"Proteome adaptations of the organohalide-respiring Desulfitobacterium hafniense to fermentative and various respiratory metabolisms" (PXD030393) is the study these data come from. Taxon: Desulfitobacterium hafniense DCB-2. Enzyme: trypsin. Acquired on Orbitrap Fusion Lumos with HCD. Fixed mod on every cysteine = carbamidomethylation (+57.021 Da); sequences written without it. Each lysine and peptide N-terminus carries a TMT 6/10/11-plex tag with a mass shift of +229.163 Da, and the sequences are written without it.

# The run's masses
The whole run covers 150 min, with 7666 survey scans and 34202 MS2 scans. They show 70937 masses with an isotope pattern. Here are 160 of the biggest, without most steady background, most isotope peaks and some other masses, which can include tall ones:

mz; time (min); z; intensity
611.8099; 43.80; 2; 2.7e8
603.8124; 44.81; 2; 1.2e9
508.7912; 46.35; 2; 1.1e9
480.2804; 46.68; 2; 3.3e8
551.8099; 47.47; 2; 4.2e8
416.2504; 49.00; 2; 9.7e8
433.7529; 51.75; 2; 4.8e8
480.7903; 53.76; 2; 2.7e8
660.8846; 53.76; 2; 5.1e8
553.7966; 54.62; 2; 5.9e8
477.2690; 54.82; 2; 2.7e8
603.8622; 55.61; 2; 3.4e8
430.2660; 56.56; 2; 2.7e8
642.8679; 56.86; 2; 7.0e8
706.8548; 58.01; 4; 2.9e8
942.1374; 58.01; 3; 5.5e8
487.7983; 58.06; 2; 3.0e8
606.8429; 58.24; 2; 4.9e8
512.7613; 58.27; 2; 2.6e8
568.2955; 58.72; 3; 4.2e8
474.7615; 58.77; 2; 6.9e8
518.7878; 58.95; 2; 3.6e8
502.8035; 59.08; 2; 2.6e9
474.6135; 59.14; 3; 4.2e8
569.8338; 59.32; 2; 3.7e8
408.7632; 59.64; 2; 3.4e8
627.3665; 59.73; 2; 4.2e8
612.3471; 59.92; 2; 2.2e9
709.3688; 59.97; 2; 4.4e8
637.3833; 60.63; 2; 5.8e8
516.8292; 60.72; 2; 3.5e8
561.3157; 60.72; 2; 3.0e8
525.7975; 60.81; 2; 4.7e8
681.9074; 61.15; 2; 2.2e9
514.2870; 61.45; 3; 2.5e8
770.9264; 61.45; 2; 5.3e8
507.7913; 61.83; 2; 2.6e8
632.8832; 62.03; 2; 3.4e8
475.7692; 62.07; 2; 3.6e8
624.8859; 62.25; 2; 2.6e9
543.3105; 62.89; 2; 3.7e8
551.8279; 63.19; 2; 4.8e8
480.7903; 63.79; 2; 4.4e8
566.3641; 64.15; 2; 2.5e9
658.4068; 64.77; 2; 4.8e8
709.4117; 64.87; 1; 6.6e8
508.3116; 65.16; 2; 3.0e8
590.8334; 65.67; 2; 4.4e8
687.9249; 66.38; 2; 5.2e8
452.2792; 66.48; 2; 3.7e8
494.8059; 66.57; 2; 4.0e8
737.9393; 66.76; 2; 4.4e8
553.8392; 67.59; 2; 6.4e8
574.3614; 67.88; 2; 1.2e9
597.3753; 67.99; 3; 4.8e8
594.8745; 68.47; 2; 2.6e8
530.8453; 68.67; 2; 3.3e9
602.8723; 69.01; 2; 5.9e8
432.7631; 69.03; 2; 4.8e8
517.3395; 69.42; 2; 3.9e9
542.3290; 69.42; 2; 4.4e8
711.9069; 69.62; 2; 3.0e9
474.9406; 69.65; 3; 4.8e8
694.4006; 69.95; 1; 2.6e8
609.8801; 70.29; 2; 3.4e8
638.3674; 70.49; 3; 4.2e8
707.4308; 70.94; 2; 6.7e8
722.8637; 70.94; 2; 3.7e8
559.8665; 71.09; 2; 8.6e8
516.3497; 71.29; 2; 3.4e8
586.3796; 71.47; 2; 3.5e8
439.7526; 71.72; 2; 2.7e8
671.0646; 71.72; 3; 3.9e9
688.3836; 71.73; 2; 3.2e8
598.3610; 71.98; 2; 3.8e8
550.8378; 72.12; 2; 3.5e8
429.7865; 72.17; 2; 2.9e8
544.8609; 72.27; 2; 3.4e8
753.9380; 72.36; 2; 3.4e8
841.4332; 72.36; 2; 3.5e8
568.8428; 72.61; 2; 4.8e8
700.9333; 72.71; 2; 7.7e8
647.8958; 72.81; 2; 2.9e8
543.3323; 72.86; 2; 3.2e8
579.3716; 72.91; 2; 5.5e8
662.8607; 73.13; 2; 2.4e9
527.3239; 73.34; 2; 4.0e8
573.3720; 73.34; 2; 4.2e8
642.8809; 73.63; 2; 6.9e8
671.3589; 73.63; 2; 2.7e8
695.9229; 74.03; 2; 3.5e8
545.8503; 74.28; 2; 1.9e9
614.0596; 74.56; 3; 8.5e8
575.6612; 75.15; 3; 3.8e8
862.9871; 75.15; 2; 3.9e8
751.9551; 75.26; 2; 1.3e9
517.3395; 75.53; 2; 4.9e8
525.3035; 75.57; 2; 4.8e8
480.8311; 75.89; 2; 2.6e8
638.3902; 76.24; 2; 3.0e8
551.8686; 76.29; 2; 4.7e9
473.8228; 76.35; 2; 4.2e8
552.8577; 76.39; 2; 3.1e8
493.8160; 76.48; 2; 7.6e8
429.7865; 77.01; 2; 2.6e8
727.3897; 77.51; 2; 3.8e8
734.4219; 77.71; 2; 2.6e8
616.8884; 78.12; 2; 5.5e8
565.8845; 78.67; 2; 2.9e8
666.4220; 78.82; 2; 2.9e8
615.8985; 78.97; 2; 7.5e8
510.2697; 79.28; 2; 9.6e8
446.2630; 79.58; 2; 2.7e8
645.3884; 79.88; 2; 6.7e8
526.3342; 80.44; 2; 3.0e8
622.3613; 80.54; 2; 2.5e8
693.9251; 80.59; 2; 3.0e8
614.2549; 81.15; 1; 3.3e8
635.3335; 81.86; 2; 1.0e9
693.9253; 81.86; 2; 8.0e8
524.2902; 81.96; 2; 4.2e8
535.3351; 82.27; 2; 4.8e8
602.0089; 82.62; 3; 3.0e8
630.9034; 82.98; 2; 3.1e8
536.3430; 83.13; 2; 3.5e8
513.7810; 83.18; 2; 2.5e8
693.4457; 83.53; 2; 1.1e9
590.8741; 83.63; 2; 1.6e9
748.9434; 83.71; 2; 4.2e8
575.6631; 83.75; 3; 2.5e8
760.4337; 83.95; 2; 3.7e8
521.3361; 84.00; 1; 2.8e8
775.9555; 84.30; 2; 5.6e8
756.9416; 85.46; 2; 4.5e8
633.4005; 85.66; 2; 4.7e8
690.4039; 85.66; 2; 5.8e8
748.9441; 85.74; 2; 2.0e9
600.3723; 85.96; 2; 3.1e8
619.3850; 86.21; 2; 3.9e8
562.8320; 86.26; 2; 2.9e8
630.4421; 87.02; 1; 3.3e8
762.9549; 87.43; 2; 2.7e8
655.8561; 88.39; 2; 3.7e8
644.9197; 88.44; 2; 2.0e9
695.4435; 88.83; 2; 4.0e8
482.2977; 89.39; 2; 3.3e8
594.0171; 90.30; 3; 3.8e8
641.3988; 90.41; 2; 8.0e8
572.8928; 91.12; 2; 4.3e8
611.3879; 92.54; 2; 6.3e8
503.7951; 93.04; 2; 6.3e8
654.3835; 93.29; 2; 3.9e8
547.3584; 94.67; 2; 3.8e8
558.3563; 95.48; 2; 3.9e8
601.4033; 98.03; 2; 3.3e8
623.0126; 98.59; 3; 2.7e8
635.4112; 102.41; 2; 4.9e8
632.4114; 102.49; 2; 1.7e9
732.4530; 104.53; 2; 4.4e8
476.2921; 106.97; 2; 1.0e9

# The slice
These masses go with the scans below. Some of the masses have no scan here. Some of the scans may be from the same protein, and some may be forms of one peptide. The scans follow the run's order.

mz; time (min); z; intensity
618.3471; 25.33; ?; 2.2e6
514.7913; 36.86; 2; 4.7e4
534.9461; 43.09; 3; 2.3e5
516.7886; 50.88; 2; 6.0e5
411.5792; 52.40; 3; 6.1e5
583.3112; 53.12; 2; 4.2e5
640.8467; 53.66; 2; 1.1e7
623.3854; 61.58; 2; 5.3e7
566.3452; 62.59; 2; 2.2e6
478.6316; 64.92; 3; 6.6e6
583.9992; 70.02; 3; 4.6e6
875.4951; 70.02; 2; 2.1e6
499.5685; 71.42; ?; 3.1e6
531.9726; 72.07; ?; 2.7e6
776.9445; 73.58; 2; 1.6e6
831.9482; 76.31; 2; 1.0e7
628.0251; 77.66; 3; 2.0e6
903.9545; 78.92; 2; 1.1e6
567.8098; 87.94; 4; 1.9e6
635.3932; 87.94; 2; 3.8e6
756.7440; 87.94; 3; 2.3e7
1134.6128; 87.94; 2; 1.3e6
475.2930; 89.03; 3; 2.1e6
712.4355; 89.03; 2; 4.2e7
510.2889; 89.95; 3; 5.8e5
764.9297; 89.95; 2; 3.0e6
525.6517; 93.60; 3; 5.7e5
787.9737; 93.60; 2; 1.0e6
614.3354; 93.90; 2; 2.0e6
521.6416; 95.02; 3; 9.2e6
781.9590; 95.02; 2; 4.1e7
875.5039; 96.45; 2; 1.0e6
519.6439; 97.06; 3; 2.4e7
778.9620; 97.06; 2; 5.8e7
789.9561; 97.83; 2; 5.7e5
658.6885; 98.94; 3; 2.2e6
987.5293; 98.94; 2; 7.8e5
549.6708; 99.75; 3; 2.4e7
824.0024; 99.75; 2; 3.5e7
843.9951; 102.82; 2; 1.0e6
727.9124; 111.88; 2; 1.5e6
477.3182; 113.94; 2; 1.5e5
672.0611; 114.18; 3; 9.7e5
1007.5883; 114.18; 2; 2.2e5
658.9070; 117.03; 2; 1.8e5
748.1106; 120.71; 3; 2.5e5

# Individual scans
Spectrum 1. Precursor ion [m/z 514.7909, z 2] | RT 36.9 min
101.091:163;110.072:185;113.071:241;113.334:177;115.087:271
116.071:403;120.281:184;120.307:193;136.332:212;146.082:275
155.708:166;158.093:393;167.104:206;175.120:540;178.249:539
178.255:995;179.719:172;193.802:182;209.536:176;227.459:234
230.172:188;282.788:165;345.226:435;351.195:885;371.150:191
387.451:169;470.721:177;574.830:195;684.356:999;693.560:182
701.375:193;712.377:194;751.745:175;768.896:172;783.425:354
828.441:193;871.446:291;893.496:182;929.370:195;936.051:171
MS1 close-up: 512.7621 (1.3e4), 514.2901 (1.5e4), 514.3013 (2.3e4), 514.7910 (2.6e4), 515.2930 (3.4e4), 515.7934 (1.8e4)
Peak labels: no assignments
Best hit: none found

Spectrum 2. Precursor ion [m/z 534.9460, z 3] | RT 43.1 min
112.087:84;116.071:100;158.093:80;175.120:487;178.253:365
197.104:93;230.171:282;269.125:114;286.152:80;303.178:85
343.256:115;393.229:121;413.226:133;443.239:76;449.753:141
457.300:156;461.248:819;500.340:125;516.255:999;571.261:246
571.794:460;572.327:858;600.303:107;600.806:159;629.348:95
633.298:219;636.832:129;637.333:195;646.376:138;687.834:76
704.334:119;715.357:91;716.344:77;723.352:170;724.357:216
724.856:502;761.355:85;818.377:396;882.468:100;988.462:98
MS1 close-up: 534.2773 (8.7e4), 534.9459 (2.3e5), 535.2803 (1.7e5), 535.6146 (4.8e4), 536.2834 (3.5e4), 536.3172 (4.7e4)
Peak labels: 516.26 -> y11²⁺; 572.33 -> b3; 461.25 -> y4; 175.12 -> y1; 571.79 -> b10²⁺; 818.38 -> y9; 230.17 -> cleaved tag; 633.30 -> y6; 600.81 -> b11²⁺ iso1; 457.30 -> b2; 413.23 -> b6-NH3²⁺; 393.23 -> b5²⁺; 704.33 -> y7; 343.26 -> b1; 600.30 -> b11²⁺; 882.47 -> b7-NH3; 629.35 -> b4; 761.36 -> y8; 303.18 -> y2; 112.09 -> Imm-R-NH3; 158.09 -> y1-NH3; 286.15 -> y2-NH3; 443.24 -> y4-H2O
Best hit: LNDGRGGAGDGTQR [99%]

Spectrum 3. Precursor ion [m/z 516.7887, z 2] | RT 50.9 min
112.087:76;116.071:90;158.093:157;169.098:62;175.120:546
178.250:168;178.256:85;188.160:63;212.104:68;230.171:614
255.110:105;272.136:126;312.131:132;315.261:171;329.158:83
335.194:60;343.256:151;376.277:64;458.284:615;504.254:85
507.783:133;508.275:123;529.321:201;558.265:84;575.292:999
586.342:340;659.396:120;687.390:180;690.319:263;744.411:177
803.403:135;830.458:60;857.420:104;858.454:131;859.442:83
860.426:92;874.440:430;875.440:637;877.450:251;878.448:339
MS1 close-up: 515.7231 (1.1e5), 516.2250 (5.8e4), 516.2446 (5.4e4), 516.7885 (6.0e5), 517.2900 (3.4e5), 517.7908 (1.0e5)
Peak labels: 575.29 -> y6; 458.28 -> b2; 230.17 -> cleaved tag; 175.12 -> y1; 586.34 -> b4; 690.32 -> y7; 529.32 -> b3; 687.39 -> b5; 744.41 -> b6; 315.26 -> a1; 158.09 -> y1-NH3; 343.26 -> b1; 507.78 -> precursor-H2O²⁺; 858.45 -> b7; 272.14 -> y2-NH3; 508.28 -> precursor-NH3²⁺; 659.40 -> a5; 504.25 -> y5; 558.27 -> y6-NH3; 329.16 -> y3-NH3; 112.09 -> Imm-R-NH3; 830.46 -> a7
Best hit: LDAGTGNR [99%]

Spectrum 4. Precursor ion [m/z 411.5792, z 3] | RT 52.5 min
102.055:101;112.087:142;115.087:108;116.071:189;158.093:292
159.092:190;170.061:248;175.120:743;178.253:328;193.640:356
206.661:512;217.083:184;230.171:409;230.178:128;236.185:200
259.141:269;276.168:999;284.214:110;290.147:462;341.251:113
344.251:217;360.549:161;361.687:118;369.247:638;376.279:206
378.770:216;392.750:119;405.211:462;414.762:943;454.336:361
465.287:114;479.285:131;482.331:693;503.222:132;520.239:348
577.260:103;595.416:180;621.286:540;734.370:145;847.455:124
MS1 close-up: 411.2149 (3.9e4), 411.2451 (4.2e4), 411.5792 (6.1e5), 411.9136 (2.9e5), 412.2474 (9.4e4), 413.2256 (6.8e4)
Peak labels: 276.17 -> y2; 414.76 -> b5²⁺; 175.12 -> y1; 482.33 -> b2-NH3; 621.29 -> y5; 405.21 -> y3; 230.17 -> cleaved tag; 193.64 -> b1²⁺; 520.24 -> y4; 158.09 -> y1-NH3; 259.14 -> y2-NH3; 217.08 -> int(TD); 595.42 -> b3-NH3; 734.37 -> y6; 112.09 -> Imm-R-NH3; 479.29 -> b6²⁺; 847.46 -> y7; 102.06 -> Imm-E
Best hit: RIITDETR [99%]

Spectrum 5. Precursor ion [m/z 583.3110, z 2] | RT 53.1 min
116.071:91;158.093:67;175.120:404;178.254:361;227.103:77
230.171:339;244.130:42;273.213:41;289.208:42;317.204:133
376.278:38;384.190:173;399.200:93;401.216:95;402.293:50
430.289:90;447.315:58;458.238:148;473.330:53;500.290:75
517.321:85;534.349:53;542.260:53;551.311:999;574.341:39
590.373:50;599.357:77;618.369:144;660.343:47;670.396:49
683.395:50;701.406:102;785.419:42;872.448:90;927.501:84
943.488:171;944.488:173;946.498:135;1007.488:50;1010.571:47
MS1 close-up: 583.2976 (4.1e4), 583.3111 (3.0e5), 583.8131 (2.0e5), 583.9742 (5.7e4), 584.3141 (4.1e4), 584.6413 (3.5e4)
Peak labels: 551.31 -> precursor-CH4SO²⁺; 175.12 -> y1; 230.17 -> cleaved tag; 384.19 -> y3-NH3; 618.37 -> b4; 317.20 -> b1; 701.41 -> b5-CH4SO; 401.22 -> y3; 430.29 -> b2; 517.32 -> b3; 927.50 -> b7-CH4SO; 158.09 -> y1-NH3; 590.37 -> a4; 402.29 -> a2; 785.42 -> y7-CH4SO; 289.21 -> a1
Best hit: SLSTM(ox)PER [99%]

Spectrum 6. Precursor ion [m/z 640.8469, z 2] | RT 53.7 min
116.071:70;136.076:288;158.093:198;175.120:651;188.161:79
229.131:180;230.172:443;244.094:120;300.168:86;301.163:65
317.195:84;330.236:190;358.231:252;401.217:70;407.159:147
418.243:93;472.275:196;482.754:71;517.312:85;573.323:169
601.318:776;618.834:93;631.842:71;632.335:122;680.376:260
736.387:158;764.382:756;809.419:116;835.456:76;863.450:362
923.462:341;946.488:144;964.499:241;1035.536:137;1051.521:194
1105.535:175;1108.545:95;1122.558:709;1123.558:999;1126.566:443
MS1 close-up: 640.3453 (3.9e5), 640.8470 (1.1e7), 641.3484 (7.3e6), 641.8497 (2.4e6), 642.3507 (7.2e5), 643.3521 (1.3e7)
Peak labels: 601.32 -> b3; 764.38 -> b4; 175.12 -> y1; 230.17 -> cleaved tag; 863.45 -> b5; 923.46 -> y8; 136.08 -> Imm-Y; 680.38 -> y6; 358.23 -> b1; 964.50 -> b6; 158.09 -> y1-NH3; 472.28 -> b2; 330.24 -> a1; 229.13 -> y2-NH3; 573.32 -> a3; 736.39 -> a4; 407.16 -> int(NEY); 946.49 -> b6-H2O; 1035.54 -> b7; 632.34 -> precursor-NH3²⁺; 244.09 -> int(NE); 809.42 -> y7; 418.24 -> y4; 300.17 -> y3-NH3; 517.31 -> y5; 317.20 -> y3; 835.46 -> a5; 631.84 -> precursor-H2O²⁺; 401.22 -> y4-NH3
Best hit: QNEYVTAAR [99%]

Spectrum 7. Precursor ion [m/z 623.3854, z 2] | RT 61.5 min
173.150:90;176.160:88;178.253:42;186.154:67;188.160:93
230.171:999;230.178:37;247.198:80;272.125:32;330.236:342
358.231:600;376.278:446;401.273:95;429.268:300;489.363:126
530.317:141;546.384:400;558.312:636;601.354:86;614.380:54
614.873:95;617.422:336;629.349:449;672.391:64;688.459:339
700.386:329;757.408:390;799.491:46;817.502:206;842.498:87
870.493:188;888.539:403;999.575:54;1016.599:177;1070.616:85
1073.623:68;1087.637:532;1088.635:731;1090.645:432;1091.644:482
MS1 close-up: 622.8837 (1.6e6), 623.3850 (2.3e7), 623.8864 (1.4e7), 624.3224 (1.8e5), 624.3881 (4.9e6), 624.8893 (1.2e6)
Peak labels: 230.17 -> cleaved tag; 558.31 -> b3; 358.23 -> b1; 629.35 -> b4; 376.28 -> y1; 888.54 -> y7; 546.38 -> y3; 757.41 -> b6; 330.24 -> a1; 688.46 -> y5; 617.42 -> y4; 700.39 -> b5; 429.27 -> b2; 817.50 -> y6; 870.49 -> b7; 530.32 -> a3; 489.36 -> y2; 614.87 -> precursor-NH3²⁺; 401.27 -> a2; 842.50 -> a7; 601.35 -> a4; 672.39 -> a5; 614.38 -> precursor-H2O²⁺; 799.49 -> y6-H2O; 272.13 -> int(AEA)
Best hit: QAEAAGLK [99%]

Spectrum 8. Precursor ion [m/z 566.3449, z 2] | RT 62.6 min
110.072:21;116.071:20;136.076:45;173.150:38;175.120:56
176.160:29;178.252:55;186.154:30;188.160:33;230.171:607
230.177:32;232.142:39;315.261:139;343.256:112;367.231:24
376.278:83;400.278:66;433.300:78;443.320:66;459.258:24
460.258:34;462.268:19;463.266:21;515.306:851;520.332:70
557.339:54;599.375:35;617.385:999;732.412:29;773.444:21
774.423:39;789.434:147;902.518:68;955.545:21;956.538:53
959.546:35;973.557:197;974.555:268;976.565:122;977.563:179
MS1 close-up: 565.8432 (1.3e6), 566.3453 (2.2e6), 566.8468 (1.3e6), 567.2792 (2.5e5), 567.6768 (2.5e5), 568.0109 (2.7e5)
Peak labels: 617.39 -> y4; 515.31 -> b3; 230.17 -> cleaved tag; 789.43 -> y6; 315.26 -> a1; 343.26 -> b1; 376.28 -> y1; 433.30 -> y2; 520.33 -> y3; 400.28 -> b2; 557.34 -> precursor-H2O²⁺; 599.38 -> y4-H2O; 732.41 -> y5
Best hit: IGDPSGK [99%]

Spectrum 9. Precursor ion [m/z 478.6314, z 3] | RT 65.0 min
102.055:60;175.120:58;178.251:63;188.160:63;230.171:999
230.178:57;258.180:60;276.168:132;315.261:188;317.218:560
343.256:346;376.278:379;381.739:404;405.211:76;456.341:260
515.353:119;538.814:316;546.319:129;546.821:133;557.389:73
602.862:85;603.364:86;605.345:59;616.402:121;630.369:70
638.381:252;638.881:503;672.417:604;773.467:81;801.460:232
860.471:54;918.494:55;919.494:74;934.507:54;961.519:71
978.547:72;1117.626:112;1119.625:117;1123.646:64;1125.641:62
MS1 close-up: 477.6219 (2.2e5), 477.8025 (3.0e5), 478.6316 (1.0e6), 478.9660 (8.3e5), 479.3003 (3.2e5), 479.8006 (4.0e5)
Peak labels: 230.17 -> cleaved tag; 672.42 -> b4; 317.22 -> y3²⁺; 381.74 -> y4²⁺; 376.28 -> y1; 343.26 -> b1; 456.34 -> b2; 801.46 -> b5; 315.26 -> a1; 546.82 -> y7²⁺ iso1; 546.32 -> y7²⁺; 616.40 -> y3-NH3; 515.35 -> y2-NH3; 773.47 -> a5; 557.39 -> b3; 978.55 -> y6; 961.52 -> y6-NH3; 258.18 -> y2-NH3²⁺; 102.06 -> Imm-E; 860.47 -> y5-NH3
Best hit: IITDETRK [99%]

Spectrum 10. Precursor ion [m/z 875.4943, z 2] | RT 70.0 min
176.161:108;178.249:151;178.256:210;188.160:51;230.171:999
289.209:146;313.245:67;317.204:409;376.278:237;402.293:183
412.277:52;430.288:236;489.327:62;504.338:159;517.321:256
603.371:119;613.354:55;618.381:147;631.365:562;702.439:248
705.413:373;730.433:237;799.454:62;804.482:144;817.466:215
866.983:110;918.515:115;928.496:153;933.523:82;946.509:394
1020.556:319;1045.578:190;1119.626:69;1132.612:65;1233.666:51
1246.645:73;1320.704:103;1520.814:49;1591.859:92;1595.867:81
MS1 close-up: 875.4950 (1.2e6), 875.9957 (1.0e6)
Peak labels: 230.17 -> cleaved tag; 631.37 -> b4; 317.20 -> b1; 946.51 -> b7; 705.41 -> y4; 1020.56 -> y7; 517.32 -> b3; 702.44 -> a5; 730.43 -> b5; 376.28 -> y1; 430.29 -> b2; 817.47 -> b6; 1045.58 -> b8; 402.29 -> a2; 504.34 -> y2; 928.50 -> b7-H2O; 618.38 -> y3; 289.21 -> a1; 804.48 -> y5; 603.37 -> a4; 918.52 -> a7; 866.98 -> precursor-NH3²⁺; 1320.70 -> y10; 933.52 -> y6; 1246.65 -> b10; 1119.63 -> y8; 1132.61 -> b9; 489.33 -> a3; 799.45 -> b6-H2O; 613.35 -> b4-H2O; 412.28 -> b2-H2O; 1233.67 -> y9
Best hit: SLSNVSEVSNQK [99%]

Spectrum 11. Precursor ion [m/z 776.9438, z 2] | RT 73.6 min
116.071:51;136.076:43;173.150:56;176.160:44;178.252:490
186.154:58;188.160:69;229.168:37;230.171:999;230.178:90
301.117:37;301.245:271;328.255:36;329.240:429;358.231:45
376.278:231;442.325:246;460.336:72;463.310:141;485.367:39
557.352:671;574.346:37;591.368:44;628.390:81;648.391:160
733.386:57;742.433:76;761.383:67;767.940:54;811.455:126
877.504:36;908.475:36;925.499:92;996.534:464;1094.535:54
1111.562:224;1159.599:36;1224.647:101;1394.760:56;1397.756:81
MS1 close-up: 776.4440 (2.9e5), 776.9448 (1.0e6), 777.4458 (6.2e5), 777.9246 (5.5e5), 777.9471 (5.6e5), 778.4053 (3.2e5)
Peak labels: 230.17 -> cleaved tag; 557.35 -> b3; 996.53 -> y7; 329.24 -> b1; 301.25 -> a1; 442.33 -> b2; 376.28 -> y1; 1111.56 -> y8; 648.39 -> y4; 463.31 -> y2; 811.46 -> y5; 1224.65 -> y9; 925.50 -> y6; 628.39 -> b4; 742.43 -> b5; 1094.54 -> y8-NH3; 767.94 -> precursor-H2O²⁺; 591.37 -> y3; 136.08 -> Imm-Y; 574.35 -> y3-NH3; 301.12 -> int(N(deam)AN); 908.48 -> y6-NH3; 1159.60 -> b9-H2O
Best hit: VLN(deam)ANYGQSK [99%]

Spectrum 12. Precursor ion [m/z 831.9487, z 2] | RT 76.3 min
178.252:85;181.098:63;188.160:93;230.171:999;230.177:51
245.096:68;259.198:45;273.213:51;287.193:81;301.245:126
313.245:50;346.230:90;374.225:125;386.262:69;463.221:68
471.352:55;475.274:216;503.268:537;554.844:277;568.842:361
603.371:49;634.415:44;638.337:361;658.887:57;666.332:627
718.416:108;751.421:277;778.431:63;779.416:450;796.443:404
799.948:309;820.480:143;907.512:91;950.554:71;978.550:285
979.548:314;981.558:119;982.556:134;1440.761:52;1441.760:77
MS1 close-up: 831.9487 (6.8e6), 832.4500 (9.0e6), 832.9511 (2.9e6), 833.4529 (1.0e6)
Peak labels: 230.17 -> cleaved tag; 666.33 -> b4; 503.27 -> b3; 779.42 -> b5; 638.34 -> a4; 568.84 -> b6²⁺; 979.55 -> y6-H2O; 799.95 -> precursor-CH4SO²⁺; 751.42 -> a5; 475.27 -> a3; 820.48 -> y5-CH4SO; 374.23 -> b2; 346.23 -> a2; 287.19 -> b1; 463.22 -> y4-CH4SO; 259.20 -> a1; 634.42 -> int(YLK)
Best hit: GSEYLKPM(ox)TY [95%]

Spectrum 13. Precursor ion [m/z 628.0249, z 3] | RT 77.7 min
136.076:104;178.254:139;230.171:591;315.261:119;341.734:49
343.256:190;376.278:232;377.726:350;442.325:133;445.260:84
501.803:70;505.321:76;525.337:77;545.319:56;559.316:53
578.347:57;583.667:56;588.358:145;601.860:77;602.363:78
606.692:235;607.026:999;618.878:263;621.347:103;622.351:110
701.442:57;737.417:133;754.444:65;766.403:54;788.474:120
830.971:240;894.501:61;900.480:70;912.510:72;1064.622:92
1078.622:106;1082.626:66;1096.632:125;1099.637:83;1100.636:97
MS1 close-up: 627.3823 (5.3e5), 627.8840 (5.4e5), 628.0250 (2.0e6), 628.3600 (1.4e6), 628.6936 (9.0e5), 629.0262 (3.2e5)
Peak labels: 230.17 -> cleaved tag; 377.73 -> b5²⁺; 606.69 -> precursor-CH4SO³⁺; 376.28 -> y1; 588.36 -> y3-CH4SO; 737.42 -> b5-NH3; 788.47 -> y5-CH4SO; 622.35 -> precursor-NH3³⁺; 136.08 -> Imm-Y; 1064.62 -> y7-CH4SO; 525.34 -> b3-NH3; 505.32 -> y2; 900.48 -> b6-NH3; 754.44 -> b5; 701.44 -> y4-CH4SO; 559.32 -> b8²⁺
Best hit: VGRPDYISLM(ox)EK [90%]

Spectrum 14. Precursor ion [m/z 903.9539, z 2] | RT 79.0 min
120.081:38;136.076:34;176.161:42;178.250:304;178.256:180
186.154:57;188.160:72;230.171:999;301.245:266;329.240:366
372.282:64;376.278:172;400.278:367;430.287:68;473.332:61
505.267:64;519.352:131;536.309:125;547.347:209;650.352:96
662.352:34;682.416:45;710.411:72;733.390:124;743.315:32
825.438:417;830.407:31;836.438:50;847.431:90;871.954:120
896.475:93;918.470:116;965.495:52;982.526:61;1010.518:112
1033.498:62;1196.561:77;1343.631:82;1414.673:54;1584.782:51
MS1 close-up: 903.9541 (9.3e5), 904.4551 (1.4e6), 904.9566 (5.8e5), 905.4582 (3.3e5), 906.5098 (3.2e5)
Peak labels: 230.17 -> cleaved tag; 825.44 -> b5; 400.28 -> b2; 329.24 -> b1; 301.25 -> a1; 547.35 -> b3; 376.28 -> y1; 519.35 -> a3; 536.31 -> y2; 733.39 -> y4-CH4SO; 871.95 -> precursor-CH4SO²⁺; 918.47 -> y6-CH4SO; 1010.52 -> b7; 650.35 -> y3; 896.48 -> b6; 847.43 -> y5-CH4SO; 1343.63 -> y9-CH4SO; 1196.56 -> y8-CH4SO; 710.41 -> b4; 372.28 -> a2; 1033.50 -> y7-CH4SO; 982.53 -> a7; 1414.67 -> y10-CH4SO; 682.42 -> a4; 120.08 -> Imm-F; 136.08 -> Imm-Y
Best hit: VAFYDANM(ox)NCK [99%]

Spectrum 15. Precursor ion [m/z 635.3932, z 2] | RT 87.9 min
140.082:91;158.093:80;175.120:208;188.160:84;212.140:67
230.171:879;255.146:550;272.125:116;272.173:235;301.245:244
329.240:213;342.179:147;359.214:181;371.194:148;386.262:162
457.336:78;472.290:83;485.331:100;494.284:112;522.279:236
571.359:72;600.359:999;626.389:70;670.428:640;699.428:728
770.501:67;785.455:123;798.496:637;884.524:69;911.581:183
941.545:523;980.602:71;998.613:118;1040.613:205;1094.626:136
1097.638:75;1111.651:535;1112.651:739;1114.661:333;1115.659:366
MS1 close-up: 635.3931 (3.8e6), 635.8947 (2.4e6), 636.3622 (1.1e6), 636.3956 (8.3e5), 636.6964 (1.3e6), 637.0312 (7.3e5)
Peak labels: 600.36 -> b4; 230.17 -> cleaved tag; 699.43 -> b5; 670.43 -> y6; 798.50 -> b6; 255.15 -> y2-NH3; 941.55 -> y9; 301.25 -> a1; 272.17 -> y2; 329.24 -> b1; 175.12 -> y1; 911.58 -> b7; 386.26 -> b2; 371.19 -> int(GVDV); 342.18 -> y3-NH3; 785.46 -> y7; 998.61 -> b8; 272.13 -> int(GVD); 485.33 -> b3; 472.29 -> y4; 158.09 -> y1-NH3; 457.34 -> a3; 571.36 -> y5; 980.60 -> b8-H2O; 626.39 -> precursor-H2O²⁺; 884.52 -> y8; 770.50 -> a6
Best hit: VGVDVVLSPR [99%]

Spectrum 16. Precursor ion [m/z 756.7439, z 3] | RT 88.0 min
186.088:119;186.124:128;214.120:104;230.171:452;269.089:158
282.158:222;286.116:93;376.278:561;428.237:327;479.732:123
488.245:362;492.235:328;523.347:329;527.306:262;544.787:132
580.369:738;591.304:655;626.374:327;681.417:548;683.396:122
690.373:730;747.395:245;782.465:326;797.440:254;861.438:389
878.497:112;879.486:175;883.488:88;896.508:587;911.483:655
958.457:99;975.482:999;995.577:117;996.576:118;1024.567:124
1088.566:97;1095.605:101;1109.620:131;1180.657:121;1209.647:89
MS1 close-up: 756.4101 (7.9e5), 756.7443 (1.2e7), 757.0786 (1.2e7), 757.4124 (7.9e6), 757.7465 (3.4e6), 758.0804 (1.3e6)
Peak labels: 975.48 -> b7; 580.37 -> y3; 690.37 -> b4; 911.48 -> b7-CH4SO; 591.30 -> b3; 896.51 -> y6; 376.28 -> y1; 681.42 -> y4; 230.17 -> cleaved tag; 861.44 -> b6; 523.35 -> y2; 492.24 -> b2; 626.37 -> b4-CH4SO; 428.24 -> b2-CH4SO; 782.47 -> y5; 527.31 -> b3-CH4SO; 797.44 -> b6-CH4SO; 747.40 -> b5; 879.49 -> y6-NH3; 1109.62 -> y8; 186.12 -> int(NV-CO); 1024.57 -> b8-CH4SO; 683.40 -> b5-CH4SO; 1180.66 -> y9; 186.09 -> int(AN); 996.58 -> y7 iso1; 995.58 -> y7; 878.50 -> y6-H2O; 214.12 -> int(NV); 1095.61 -> b9-CH4SO; 958.46 -> b7-NH3; 1088.57 -> b8; 286.12 -> int(GNN); 1209.65 -> b10-CH4SO
Best hit: M(ox)DVVGNNIANVNTTGFK [99%]

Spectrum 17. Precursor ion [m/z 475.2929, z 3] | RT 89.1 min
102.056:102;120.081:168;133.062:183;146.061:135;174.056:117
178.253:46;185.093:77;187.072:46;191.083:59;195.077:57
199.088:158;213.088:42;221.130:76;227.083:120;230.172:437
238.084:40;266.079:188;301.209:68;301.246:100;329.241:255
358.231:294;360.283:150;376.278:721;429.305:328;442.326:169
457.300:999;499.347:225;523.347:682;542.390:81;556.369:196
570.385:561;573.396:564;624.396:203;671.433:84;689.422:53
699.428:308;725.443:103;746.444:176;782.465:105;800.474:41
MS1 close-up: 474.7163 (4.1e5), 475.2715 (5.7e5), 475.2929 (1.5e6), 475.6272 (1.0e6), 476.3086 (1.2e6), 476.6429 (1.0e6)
Peak labels: 457.30 -> b3; 376.28 -> y1; 523.35 -> y2; 570.39 -> b4; 230.17 -> cleaved tag; 429.31 -> a3; 699.43 -> b5; 358.23 -> b2; 624.40 -> y3; 120.08 -> Imm-F; 782.47 -> b6-H2O; 725.44 -> y4; 102.06 -> Imm-E; 671.43 -> a5; 542.39 -> a4; 301.21 -> b1; 800.47 -> b6
Best hit: AGVLETTFK [99%]

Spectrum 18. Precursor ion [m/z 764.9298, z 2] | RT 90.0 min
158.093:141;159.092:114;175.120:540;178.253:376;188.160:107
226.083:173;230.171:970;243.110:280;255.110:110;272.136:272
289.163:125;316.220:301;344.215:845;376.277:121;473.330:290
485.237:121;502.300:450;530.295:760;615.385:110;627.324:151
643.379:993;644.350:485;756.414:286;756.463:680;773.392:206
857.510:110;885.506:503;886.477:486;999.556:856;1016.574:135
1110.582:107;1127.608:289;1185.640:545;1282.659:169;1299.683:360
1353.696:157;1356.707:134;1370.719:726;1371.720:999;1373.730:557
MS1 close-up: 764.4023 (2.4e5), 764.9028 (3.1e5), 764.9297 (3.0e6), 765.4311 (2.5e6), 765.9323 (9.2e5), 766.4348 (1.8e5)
Peak labels: 643.38 -> b3; 230.17 -> cleaved tag; 999.56 -> b6; 344.22 -> b1; 530.30 -> b2; 756.46 -> b4; 1185.64 -> y9; 175.12 -> y1; 885.51 -> b5; 886.48 -> y7; 644.35 -> y5; 502.30 -> a2; 316.22 -> a1; 1127.61 -> b7; 756.41 -> precursor-NH3²⁺; 243.11 -> int(NQ); 272.14 -> y2-NH3; 773.39 -> y6; 627.32 -> y5-NH3; 158.09 -> y1-NH3; 289.16 -> y2; 485.24 -> int(LENQ); 159.09 -> Imm-W; 857.51 -> a5; 615.39 -> a3; 1110.58 -> b7-NH3
Best hit: NWLLENQINR [99%]

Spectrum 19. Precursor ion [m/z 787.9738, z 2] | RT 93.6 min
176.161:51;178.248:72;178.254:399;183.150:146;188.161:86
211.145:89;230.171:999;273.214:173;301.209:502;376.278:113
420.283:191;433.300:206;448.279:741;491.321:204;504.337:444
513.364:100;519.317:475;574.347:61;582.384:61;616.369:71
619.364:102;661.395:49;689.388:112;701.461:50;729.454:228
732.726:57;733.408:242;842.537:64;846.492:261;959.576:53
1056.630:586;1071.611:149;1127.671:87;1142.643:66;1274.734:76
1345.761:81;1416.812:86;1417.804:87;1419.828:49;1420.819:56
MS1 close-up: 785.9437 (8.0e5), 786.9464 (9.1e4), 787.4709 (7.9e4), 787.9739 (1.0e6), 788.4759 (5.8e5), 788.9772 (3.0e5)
Peak labels: 230.17 -> cleaved tag; 448.28 -> b2; 1056.63 -> y8; 301.21 -> b1; 519.32 -> b3; 504.34 -> y3; 846.49 -> y6; 733.41 -> y5; 729.45 -> b5; 433.30 -> y2; 491.32 -> a3; 420.28 -> a2; 273.21 -> a1; 1071.61 -> b8; 183.15 -> int(PI-CO); 376.28 -> y1; 619.36 -> y4; 211.15 -> int(PI); 1127.67 -> y9; 1274.73 -> y10; 616.37 -> b4; 1142.64 -> b9; 842.54 -> b6; 959.58 -> y7; 701.46 -> a5
Best hit: AFAPIINDAGK [99%]

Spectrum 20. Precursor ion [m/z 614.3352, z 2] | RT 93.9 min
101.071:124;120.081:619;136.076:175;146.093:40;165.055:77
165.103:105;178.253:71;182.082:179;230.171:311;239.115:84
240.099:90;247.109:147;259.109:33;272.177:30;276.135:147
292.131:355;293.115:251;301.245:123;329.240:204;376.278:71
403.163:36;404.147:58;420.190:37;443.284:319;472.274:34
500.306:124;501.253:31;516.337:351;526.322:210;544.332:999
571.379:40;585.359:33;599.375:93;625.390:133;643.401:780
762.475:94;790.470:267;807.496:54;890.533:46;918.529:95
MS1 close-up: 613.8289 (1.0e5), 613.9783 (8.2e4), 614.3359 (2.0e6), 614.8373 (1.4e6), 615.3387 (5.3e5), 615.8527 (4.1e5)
Peak labels: 544.33 -> b3; 643.40 -> b4; 120.08 -> Imm-F; 292.13 -> y2-H2O; 516.34 -> a3; 443.28 -> b2; 230.17 -> cleaved tag; 790.47 -> b5; 293.12 -> y2-NH3; 526.32 -> b3-H2O; 329.24 -> b1; 182.08 -> y1; 136.08 -> Imm-Y; 276.14 -> int(FQ); 625.39 -> b4-H2O; 101.07 -> Imm-Q; 301.25 -> a1; 918.53 -> b6; 762.48 -> a5; 890.53 -> a6; 420.19 -> y3-H2O
Best hit: VNTVFQQY [99%]

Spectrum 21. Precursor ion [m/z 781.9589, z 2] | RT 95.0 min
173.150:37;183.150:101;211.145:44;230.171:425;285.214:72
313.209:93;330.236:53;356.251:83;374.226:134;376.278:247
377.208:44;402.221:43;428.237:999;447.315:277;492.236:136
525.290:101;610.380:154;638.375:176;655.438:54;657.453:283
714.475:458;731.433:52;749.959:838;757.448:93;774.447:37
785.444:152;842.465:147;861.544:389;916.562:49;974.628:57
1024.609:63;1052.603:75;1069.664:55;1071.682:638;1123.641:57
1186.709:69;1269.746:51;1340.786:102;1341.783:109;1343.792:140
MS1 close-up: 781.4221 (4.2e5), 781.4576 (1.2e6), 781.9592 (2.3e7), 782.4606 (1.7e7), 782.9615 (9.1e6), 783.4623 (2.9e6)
Peak labels: 428.24 -> b2-CH4SO; 749.96 -> precursor-CH4SO²⁺; 1071.68 -> y8; 714.48 -> y5; 230.17 -> cleaved tag; 861.54 -> y6; 657.45 -> y4; 447.32 -> y2; 376.28 -> y1; 638.38 -> b4-CH4SO; 785.44 -> b5-CH4SO; 842.47 -> b6-CH4SO; 492.24 -> b2; 525.29 -> b3-CH4SO; 1052.60 -> b8-CH4SO; 1186.71 -> y9; 1123.64 -> b9-CH4SO; 974.63 -> y7; 377.21 -> b1
Best hit: M(ox)DPIFGPIAK [99%]

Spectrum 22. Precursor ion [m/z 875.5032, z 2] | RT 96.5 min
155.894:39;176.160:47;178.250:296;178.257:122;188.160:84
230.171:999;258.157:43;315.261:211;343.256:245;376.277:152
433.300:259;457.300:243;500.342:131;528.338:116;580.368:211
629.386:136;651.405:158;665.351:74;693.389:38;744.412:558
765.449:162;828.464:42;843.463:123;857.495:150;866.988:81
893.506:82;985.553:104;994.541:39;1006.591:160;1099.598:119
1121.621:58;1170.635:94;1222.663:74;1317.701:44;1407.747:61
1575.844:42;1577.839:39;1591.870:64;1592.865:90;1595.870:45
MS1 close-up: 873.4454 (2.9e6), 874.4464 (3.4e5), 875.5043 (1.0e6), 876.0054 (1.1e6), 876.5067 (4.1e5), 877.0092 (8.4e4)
Peak labels: 230.17 -> cleaved tag; 744.41 -> b5; 433.30 -> y2; 343.26 -> b1; 457.30 -> b2; 315.26 -> a1; 580.37 -> y3; 765.45 -> y5; 1006.59 -> y7; 651.41 -> y4; 376.28 -> y1; 857.50 -> b6; 629.39 -> b4; 500.34 -> a3; 1099.60 -> b8; 528.34 -> b3; 985.55 -> b7; 1170.64 -> b9; 893.51 -> y6; 866.99 -> precursor-NH3²⁺; 1222.66 -> y9; 1407.75 -> y11; 1121.62 -> y8; 1317.70 -> b10
Best hit: INATDLQNAFGK [99%]

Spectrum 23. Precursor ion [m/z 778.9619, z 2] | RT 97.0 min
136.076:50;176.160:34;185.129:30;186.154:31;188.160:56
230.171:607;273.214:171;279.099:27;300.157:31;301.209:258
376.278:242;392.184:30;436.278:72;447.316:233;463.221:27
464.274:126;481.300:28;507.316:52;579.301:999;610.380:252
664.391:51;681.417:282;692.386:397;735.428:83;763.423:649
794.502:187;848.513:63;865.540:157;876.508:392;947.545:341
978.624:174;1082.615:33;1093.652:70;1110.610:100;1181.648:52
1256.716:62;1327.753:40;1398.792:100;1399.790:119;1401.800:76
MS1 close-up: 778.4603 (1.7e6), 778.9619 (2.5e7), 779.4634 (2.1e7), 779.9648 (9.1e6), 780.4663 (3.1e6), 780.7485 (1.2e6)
Peak labels: 579.30 -> b3; 763.42 -> b5; 230.17 -> cleaved tag; 692.39 -> b4; 876.51 -> b6; 947.55 -> b7; 681.42 -> y4; 301.21 -> b1; 610.38 -> y3; 376.28 -> y1; 447.32 -> y2; 794.50 -> y5; 978.62 -> y7; 273.21 -> a1; 865.54 -> y6; 464.27 -> b2; 1110.61 -> b8; 735.43 -> a5; 436.28 -> a2; 1093.65 -> y8; 848.51 -> y6-NH3; 1256.72 -> y9; 1181.65 -> b9; 664.39 -> y4-NH3; 136.08 -> Imm-Y; 1082.62 -> a8; 300.16 -> int(DLA); 185.13 -> int(LA); 392.18 -> int(YDL); 481.30 -> y7-NH3²⁺; 279.10 -> int(YD); 463.22 -> int(YDLA)
Best hit: AYDLALAYAK [99%]

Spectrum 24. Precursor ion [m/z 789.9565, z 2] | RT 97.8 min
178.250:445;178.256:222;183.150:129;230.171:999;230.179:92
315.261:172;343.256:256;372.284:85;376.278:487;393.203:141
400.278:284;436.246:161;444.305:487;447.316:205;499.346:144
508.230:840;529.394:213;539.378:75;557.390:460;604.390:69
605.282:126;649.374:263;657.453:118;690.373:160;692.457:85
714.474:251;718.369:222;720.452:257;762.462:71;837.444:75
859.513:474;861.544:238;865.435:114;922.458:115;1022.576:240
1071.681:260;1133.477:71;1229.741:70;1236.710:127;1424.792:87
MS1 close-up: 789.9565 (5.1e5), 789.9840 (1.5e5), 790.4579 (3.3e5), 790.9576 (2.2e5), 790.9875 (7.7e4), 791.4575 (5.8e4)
Against scan 21, this peptide measures about 16.00 Da heavier. Shared peaks include that scan's y1, y2, y4, y5, y6 and y8. Shifted by that mass: that scan's b1 to 393.20, b2 to 508.23.
Peak labels: 230.17 -> cleaved tag; 508.23 -> b2; 376.28 -> y1; 1071.68 -> y8; 714.47 -> y5; 861.54 -> y6; 718.37 -> b4; 447.32 -> y2; 690.37 -> a4; 393.20 -> b1; 605.28 -> b3; 657.45 -> y4; 922.46 -> b6; 865.44 -> b5; 837.44 -> a5
Best hit: M(diox)DPIFGPIAK [90%]

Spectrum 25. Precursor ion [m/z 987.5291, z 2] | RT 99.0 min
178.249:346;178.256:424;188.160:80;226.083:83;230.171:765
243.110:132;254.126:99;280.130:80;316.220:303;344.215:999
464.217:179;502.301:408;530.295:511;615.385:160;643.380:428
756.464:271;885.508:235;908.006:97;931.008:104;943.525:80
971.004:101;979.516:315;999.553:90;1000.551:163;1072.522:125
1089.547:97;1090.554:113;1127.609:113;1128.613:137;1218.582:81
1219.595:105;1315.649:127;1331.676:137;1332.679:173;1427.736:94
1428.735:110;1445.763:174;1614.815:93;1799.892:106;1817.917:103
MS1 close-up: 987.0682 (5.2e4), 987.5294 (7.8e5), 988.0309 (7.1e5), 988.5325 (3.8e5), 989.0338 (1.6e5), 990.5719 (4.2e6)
Compared with scan 18, this peptide measures about 445.20 Da heavier. The peaks in common include scan 18's b1, b2, b3, b4, b5, b6 and b7. Moved by the same mass: scan 18's y5 to 1089.55 (y9 here), y6 to 1218.58 (y10 here), y7 to 1331.68 (y11 here).
Peak labels: 344.22 -> b1; 230.17 -> cleaved tag; 530.30 -> b2; 643.38 -> b3; 502.30 -> a2; 316.22 -> a1; 756.46 -> b4; 885.51 -> b5; 464.22 -> y4; 1332.68 -> y11 iso1; 615.39 -> a3; 1128.61 -> b7 iso1; 1331.68 -> y11; 243.11 -> int(NQ); 1072.52 -> y9-NH3; 1127.61 -> b7; 1090.55 -> y9 iso1; 1428.74 -> y12-NH3 iso1; 1219.60 -> y10 iso1; 1089.55 -> y9; 1427.74 -> y12-NH3; 999.55 -> b6; 1218.58 -> y10; 280.13 -> y2
Best hit: NWLLENQINRPSFN [99%]

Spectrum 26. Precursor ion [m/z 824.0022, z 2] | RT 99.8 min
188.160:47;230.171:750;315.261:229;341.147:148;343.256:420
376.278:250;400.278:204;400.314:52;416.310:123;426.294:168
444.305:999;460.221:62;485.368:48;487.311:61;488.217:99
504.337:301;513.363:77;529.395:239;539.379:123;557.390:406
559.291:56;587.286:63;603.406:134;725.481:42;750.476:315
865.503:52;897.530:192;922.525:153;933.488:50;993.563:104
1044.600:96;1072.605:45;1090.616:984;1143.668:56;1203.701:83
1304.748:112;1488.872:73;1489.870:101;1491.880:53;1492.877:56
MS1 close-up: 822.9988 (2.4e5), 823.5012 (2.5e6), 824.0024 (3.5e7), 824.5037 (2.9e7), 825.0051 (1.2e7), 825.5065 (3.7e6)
Peak labels: 444.31 -> b2; 1090.62 -> y8; 230.17 -> cleaved tag; 343.26 -> b1; 557.39 -> b3; 750.48 -> y4; 504.34 -> y2; 376.28 -> y1; 529.40 -> a3; 315.26 -> a1; 897.53 -> b7; 426.29 -> b2-H2O; 922.53 -> y6; 341.15 -> int(PAGD); 603.41 -> y3; 539.38 -> b3-H2O; 416.31 -> a2; 1304.75 -> y10; 993.56 -> y7; 488.22 -> int(PAGDF); 1044.60 -> b8; 1203.70 -> y9; 587.29 -> int(PAGDFV); 487.31 -> y2-NH3; 1143.67 -> b9; 865.50 -> y5; 1072.61 -> y8-H2O; 725.48 -> b5
Best hit: LTIPAGDFVQK [99%]

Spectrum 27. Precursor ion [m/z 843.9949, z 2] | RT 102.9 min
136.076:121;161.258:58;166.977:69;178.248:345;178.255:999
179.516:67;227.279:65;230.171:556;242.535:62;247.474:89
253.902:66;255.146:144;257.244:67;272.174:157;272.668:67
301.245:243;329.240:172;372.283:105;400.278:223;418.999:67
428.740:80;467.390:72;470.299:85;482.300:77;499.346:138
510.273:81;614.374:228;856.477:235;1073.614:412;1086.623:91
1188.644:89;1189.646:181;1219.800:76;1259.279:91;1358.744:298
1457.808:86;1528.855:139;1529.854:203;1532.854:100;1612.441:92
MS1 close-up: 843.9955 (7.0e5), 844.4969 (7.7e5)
Peak labels: 230.17 -> cleaved tag; 1073.61 -> y9; 1358.74 -> y12; 301.25 -> a1; 856.48 -> b6; 614.37 -> b4; 400.28 -> b2; 1189.65 -> b9; 329.24 -> b1; 272.17 -> y2; 255.15 -> y2-NH3; 499.35 -> b3; 136.08 -> Imm-Y; 372.28 -> a2; 1188.64 -> y10
Best hit: VAVDNQYLGLIPR [99%]

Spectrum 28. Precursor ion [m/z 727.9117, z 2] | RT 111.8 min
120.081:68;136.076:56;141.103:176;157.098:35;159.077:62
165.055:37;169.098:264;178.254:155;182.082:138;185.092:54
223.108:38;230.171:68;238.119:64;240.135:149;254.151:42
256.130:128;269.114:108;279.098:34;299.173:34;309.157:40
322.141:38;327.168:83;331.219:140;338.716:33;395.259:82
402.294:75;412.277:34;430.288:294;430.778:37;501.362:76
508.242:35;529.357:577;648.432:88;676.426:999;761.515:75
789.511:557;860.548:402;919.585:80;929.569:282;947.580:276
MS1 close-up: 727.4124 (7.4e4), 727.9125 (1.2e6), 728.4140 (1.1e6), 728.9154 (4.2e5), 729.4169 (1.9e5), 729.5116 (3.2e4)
Peak labels: 676.43 -> b4; 529.36 -> b3; 789.51 -> b5; 860.55 -> b6; 430.29 -> b2; 929.57 -> b7-H2O; 947.58 -> b7; 169.10 -> int(PA); 141.10 -> int(PA-CO); 240.14 -> int(PAA); 331.22 -> b1; 182.08 -> y1; 256.13 -> int(ASP); 269.11 -> y2; 648.43 -> a4; 327.17 -> int(ASPA); 919.59 -> a7; 501.36 -> a3; 761.52 -> a5; 402.29 -> a2; 120.08 -> Imm-F; 230.17 -> cleaved tag; 238.12 -> int(ASP-H2O); 159.08 -> int(AS); 136.08 -> Imm-Y; 185.09 -> int(SP); 322.14 -> y3-H2O; 508.24 -> y5; 157.10 -> int(SP-CO); 412.28 -> b2-H2O
Best hit: TVVFLASPAASY [99%]

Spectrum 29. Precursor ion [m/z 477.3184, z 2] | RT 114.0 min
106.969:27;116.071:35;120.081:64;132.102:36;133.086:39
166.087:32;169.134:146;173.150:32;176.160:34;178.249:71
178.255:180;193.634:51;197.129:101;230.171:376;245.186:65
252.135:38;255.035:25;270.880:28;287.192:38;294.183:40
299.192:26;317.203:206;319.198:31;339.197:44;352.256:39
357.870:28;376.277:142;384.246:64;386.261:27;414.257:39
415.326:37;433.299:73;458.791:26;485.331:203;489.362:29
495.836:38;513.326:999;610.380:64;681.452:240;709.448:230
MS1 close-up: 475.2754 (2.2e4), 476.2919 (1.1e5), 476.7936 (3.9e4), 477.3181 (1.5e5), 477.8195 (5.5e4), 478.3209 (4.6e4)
Peak labels: 513.33 -> b3; 230.17 -> cleaved tag; 681.45 -> a5; 709.45 -> b5; 317.20 -> b1; 485.33 -> a3; 169.13 -> int(PV-CO); 197.13 -> int(PV); 245.19 -> y2; 610.38 -> b4; 294.18 -> int(PVP); 414.26 -> b2; 132.10 -> y1; 386.26 -> a2
Best hit: SPVPVLL [98%]

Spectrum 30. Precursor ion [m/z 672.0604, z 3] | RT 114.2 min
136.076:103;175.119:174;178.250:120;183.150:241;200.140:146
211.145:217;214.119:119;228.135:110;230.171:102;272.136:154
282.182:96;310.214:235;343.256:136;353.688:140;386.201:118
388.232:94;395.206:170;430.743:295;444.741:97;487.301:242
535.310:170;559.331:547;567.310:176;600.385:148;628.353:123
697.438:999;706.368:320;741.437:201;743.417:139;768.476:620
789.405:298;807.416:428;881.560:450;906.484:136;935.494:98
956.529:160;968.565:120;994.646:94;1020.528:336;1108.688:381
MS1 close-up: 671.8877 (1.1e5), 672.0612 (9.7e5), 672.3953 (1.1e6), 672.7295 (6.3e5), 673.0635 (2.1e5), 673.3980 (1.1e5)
Peak labels: 697.44 -> y6; 768.48 -> y7; 559.33 -> b3; 881.56 -> y8; 807.42 -> b5; 1108.69 -> y10; 1020.53 -> b7; 706.37 -> b4; 789.41 -> b5-H2O; 487.30 -> y4; 183.15 -> int(PI-CO); 310.21 -> int(PIV); 211.15 -> int(PI); 175.12 -> y1; 956.53 -> b7-CH4SO; 272.14 -> y2-NH3; 600.39 -> y5; 200.14 -> int(NL-CO); 743.42 -> b5-CH4SO; 906.48 -> b6; 343.26 -> b1; 214.12 -> int(VN); 228.14 -> int(NL); 230.17 -> cleaved tag; 282.18 -> int(LAP); 388.23 -> y3; 994.65 -> y9
Best hit: ITDM(ox)TVNLLAPIVVNR [99%]

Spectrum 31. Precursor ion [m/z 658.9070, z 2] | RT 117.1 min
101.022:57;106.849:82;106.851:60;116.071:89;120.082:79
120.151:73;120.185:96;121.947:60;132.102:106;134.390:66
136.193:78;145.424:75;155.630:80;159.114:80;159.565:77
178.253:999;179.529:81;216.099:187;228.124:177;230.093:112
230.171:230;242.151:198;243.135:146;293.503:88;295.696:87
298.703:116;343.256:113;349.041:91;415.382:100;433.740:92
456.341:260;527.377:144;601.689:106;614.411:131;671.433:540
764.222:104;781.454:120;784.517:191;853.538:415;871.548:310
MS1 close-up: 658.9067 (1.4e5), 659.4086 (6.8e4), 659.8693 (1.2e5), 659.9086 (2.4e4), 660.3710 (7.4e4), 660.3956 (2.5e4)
Peak labels: 671.43 -> b5; 853.54 -> b7-H2O; 871.55 -> b7; 456.34 -> b2; 230.17 -> cleaved tag; 242.15 -> y2-H2O; 784.52 -> b6; 216.10 -> int(ASG); 243.14 -> y2-NH3; 527.38 -> b3; 614.41 -> b4; 343.26 -> b1; 132.10 -> y1
Best hit: LLASGLSVSQL [99%]

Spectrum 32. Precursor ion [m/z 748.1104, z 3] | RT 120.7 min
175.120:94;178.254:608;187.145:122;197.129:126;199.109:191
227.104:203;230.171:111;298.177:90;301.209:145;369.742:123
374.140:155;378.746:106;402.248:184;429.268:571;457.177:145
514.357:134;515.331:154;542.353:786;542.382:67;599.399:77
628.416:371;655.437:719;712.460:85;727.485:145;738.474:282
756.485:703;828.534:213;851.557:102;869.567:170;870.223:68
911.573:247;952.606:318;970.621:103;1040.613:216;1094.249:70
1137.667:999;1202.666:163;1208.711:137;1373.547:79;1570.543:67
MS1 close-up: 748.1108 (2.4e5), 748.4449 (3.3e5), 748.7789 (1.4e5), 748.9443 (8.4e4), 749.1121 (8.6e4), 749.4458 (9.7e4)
Peak labels: 1137.67 -> y11-CH4SO; 542.35 -> b3; 655.44 -> b4; 756.49 -> b5; 429.27 -> b2; 628.42 -> y6; 952.61 -> b7-H2O; 738.47 -> b5-H2O; 911.57 -> y9-CH4SO; 1040.61 -> y10-CH4SO; 828.53 -> y8; 227.10 -> int(PE); 199.11 -> int(PE-CO); 402.25 -> y4; 869.57 -> b6; 374.14 -> int(PEM(ox)); 515.33 -> y5; 301.21 -> b1; 727.49 -> y7; 1208.71 -> y12-CH4SO; 514.36 -> a3; 230.17 -> cleaved tag; 970.62 -> b7; 851.56 -> b6-H2O; 175.12 -> y1
Best hit: AQLLTLTAPEM(ox)TVLLGGLR [99%]

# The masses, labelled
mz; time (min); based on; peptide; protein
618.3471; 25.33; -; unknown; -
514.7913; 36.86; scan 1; unknown; -
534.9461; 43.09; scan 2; LNDGRGGAGDGTQR; katG
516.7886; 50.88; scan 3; LDAGTGNR; RNA binding S1 domain protein (B8FYK3)
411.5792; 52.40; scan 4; RIITDETR; ilvC
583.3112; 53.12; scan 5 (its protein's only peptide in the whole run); SLSTM(ox)PER; Plasmid stabilization system (B8FTC6) (rests on one peptide)
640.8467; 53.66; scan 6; QNEYVTAAR; Binding-protein-dependent transport systems inner membrane component (B8FZY1)
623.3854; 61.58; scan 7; QAEAAGLK; ilvC
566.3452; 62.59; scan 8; IGDPSGK; tyrS
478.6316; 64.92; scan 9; IITDETRK; ilvC
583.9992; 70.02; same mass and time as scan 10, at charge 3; SLSNVSEVSNQK; GCN5-related N-acetyltransferase (B8G1H7)
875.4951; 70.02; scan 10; SLSNVSEVSNQK; GCN5-related N-acetyltransferase (B8G1H7)
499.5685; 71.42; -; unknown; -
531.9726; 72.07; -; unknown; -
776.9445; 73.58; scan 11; VLN(deam)ANYGQSK; katG
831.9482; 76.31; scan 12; GSEYLKPM(ox)TY; Binding-protein-dependent transport systems inner membrane component (B8FZY1)
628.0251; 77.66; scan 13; VGRPDYISLM(ox)EK; Trk system potassium uptake protein TrkA (B8FYK7)
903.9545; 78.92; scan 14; VAFYDANM(ox)NCK; GCN5-related N-acetyltransferase (B8G1H7)
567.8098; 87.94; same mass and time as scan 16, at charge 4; M(ox)DVVGNNIANVNTTGFK; Flagellar hook protein FlgE (B8FTP1)
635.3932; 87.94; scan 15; VGVDVVLSPR; Trk system potassium uptake protein TrkA (B8FYK7)
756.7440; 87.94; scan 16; M(ox)DVVGNNIANVNTTGFK; Flagellar hook protein FlgE (B8FTP1)
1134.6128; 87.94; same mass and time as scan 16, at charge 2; M(ox)DVVGNNIANVNTTGFK; Flagellar hook protein FlgE (B8FTP1)
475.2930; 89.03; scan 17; AGVLETTFK; ilvC
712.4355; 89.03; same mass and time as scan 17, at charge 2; AGVLETTFK; ilvC
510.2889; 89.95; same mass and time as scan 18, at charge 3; NWLLENQINR; ilvC
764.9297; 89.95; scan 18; NWLLENQINR; ilvC
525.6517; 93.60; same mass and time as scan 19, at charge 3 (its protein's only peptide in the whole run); AFAPIINDAGK; histidine kinase (B8G182) (rests on one peptide)
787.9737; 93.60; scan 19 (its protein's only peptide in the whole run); AFAPIINDAGK; histidine kinase (B8G182) (rests on one peptide)
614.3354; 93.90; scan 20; VNTVFQQY; potA
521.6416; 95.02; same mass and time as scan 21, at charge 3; M(ox)DPIFGPIAK; katG
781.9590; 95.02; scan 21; M(ox)DPIFGPIAK; katG
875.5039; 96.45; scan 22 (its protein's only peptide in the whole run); INATDLQNAFGK; Prevent-host-death family protein (B8FR54) (rests on one peptide)
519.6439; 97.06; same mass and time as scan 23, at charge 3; AYDLALAYAK; ilvC
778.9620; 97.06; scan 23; AYDLALAYAK; ilvC
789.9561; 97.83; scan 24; M(diox)DPIFGPIAK; katG
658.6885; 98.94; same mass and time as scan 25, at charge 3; NWLLENQINRPSFN; ilvC
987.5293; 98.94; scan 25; NWLLENQINRPSFN; ilvC
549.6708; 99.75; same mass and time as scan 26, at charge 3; LTIPAGDFVQK; Flagellar hook protein FlgE (B8FTP1)
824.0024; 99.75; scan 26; LTIPAGDFVQK; Flagellar hook protein FlgE (B8FTP1)
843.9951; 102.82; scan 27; VAVDNQYLGLIPR; RNA binding S1 domain protein (B8FYK3)
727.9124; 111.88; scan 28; TVVFLASPAASY; 3-oxoacyl-[acyl-carrier-protein] reductase (B8FRS3)
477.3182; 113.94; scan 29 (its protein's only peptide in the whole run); SPVPVLL; UspA domain protein (B8G1S8) (rests on one peptide)
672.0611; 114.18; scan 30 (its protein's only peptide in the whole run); ITDM(ox)TVNLLAPIVVNR; fliW (rests on one peptide)
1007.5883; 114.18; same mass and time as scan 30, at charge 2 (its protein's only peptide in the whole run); ITDM(ox)TVNLLAPIVVNR; fliW (rests on one peptide)
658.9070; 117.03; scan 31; LLASGLSVSQL; katG
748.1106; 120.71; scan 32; AQLLTLTAPEM(ox)TVLLGGLR; katG

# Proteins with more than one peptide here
- Scans 2, 11, 21, 24, 31 and 32: 5 peptides of Catalase-peroxidase (katG, Q24YU1). These scans cover residues 103-116, 376-385, 452-462 and 603-631 of its 730 residues.
- Scans 3 and 27: 2 peptides of RNA binding S1 domain protein (Dhaf_2903, B8FYK3). These scans cover residues 22-29 and 165-177 of its 278 residues.
- Scans 4, 7, 9, 17, 18, 23 and 25: 7 peptides of Ketol-acid reductoisomerase (NADP(+)) (ilvC, B8FU98). These scans cover residues 56-63, 161-170, 177-185, 265-273 and 290-303 of its 333 residues.
- Scans 6 and 12: 2 peptides of Binding-protein-dependent transport systems inner membrane component (Dhaf_3019, B8FZY1). These scans cover residues 81-90 and 236-244 of its 347 residues.
- Scans 10 and 14: 2 peptides of GCN5-related N-acetyltransferase (Dhaf_3210, B8G1H7). These scans cover residues 118-128 and 151-162 of its 304 residues.
- Scans 13 and 15: 2 peptides of Trk system potassium uptake protein TrkA (Dhaf_2907, B8FYK7). These scans cover residues 326-347 of its 450 residues.
- Scans 16 and 26: 2 peptides of Flagellar hook protein FlgE (Dhaf_4124, B8FTP1). These scans cover residues 19-35 and 242-252 of its 426 residues.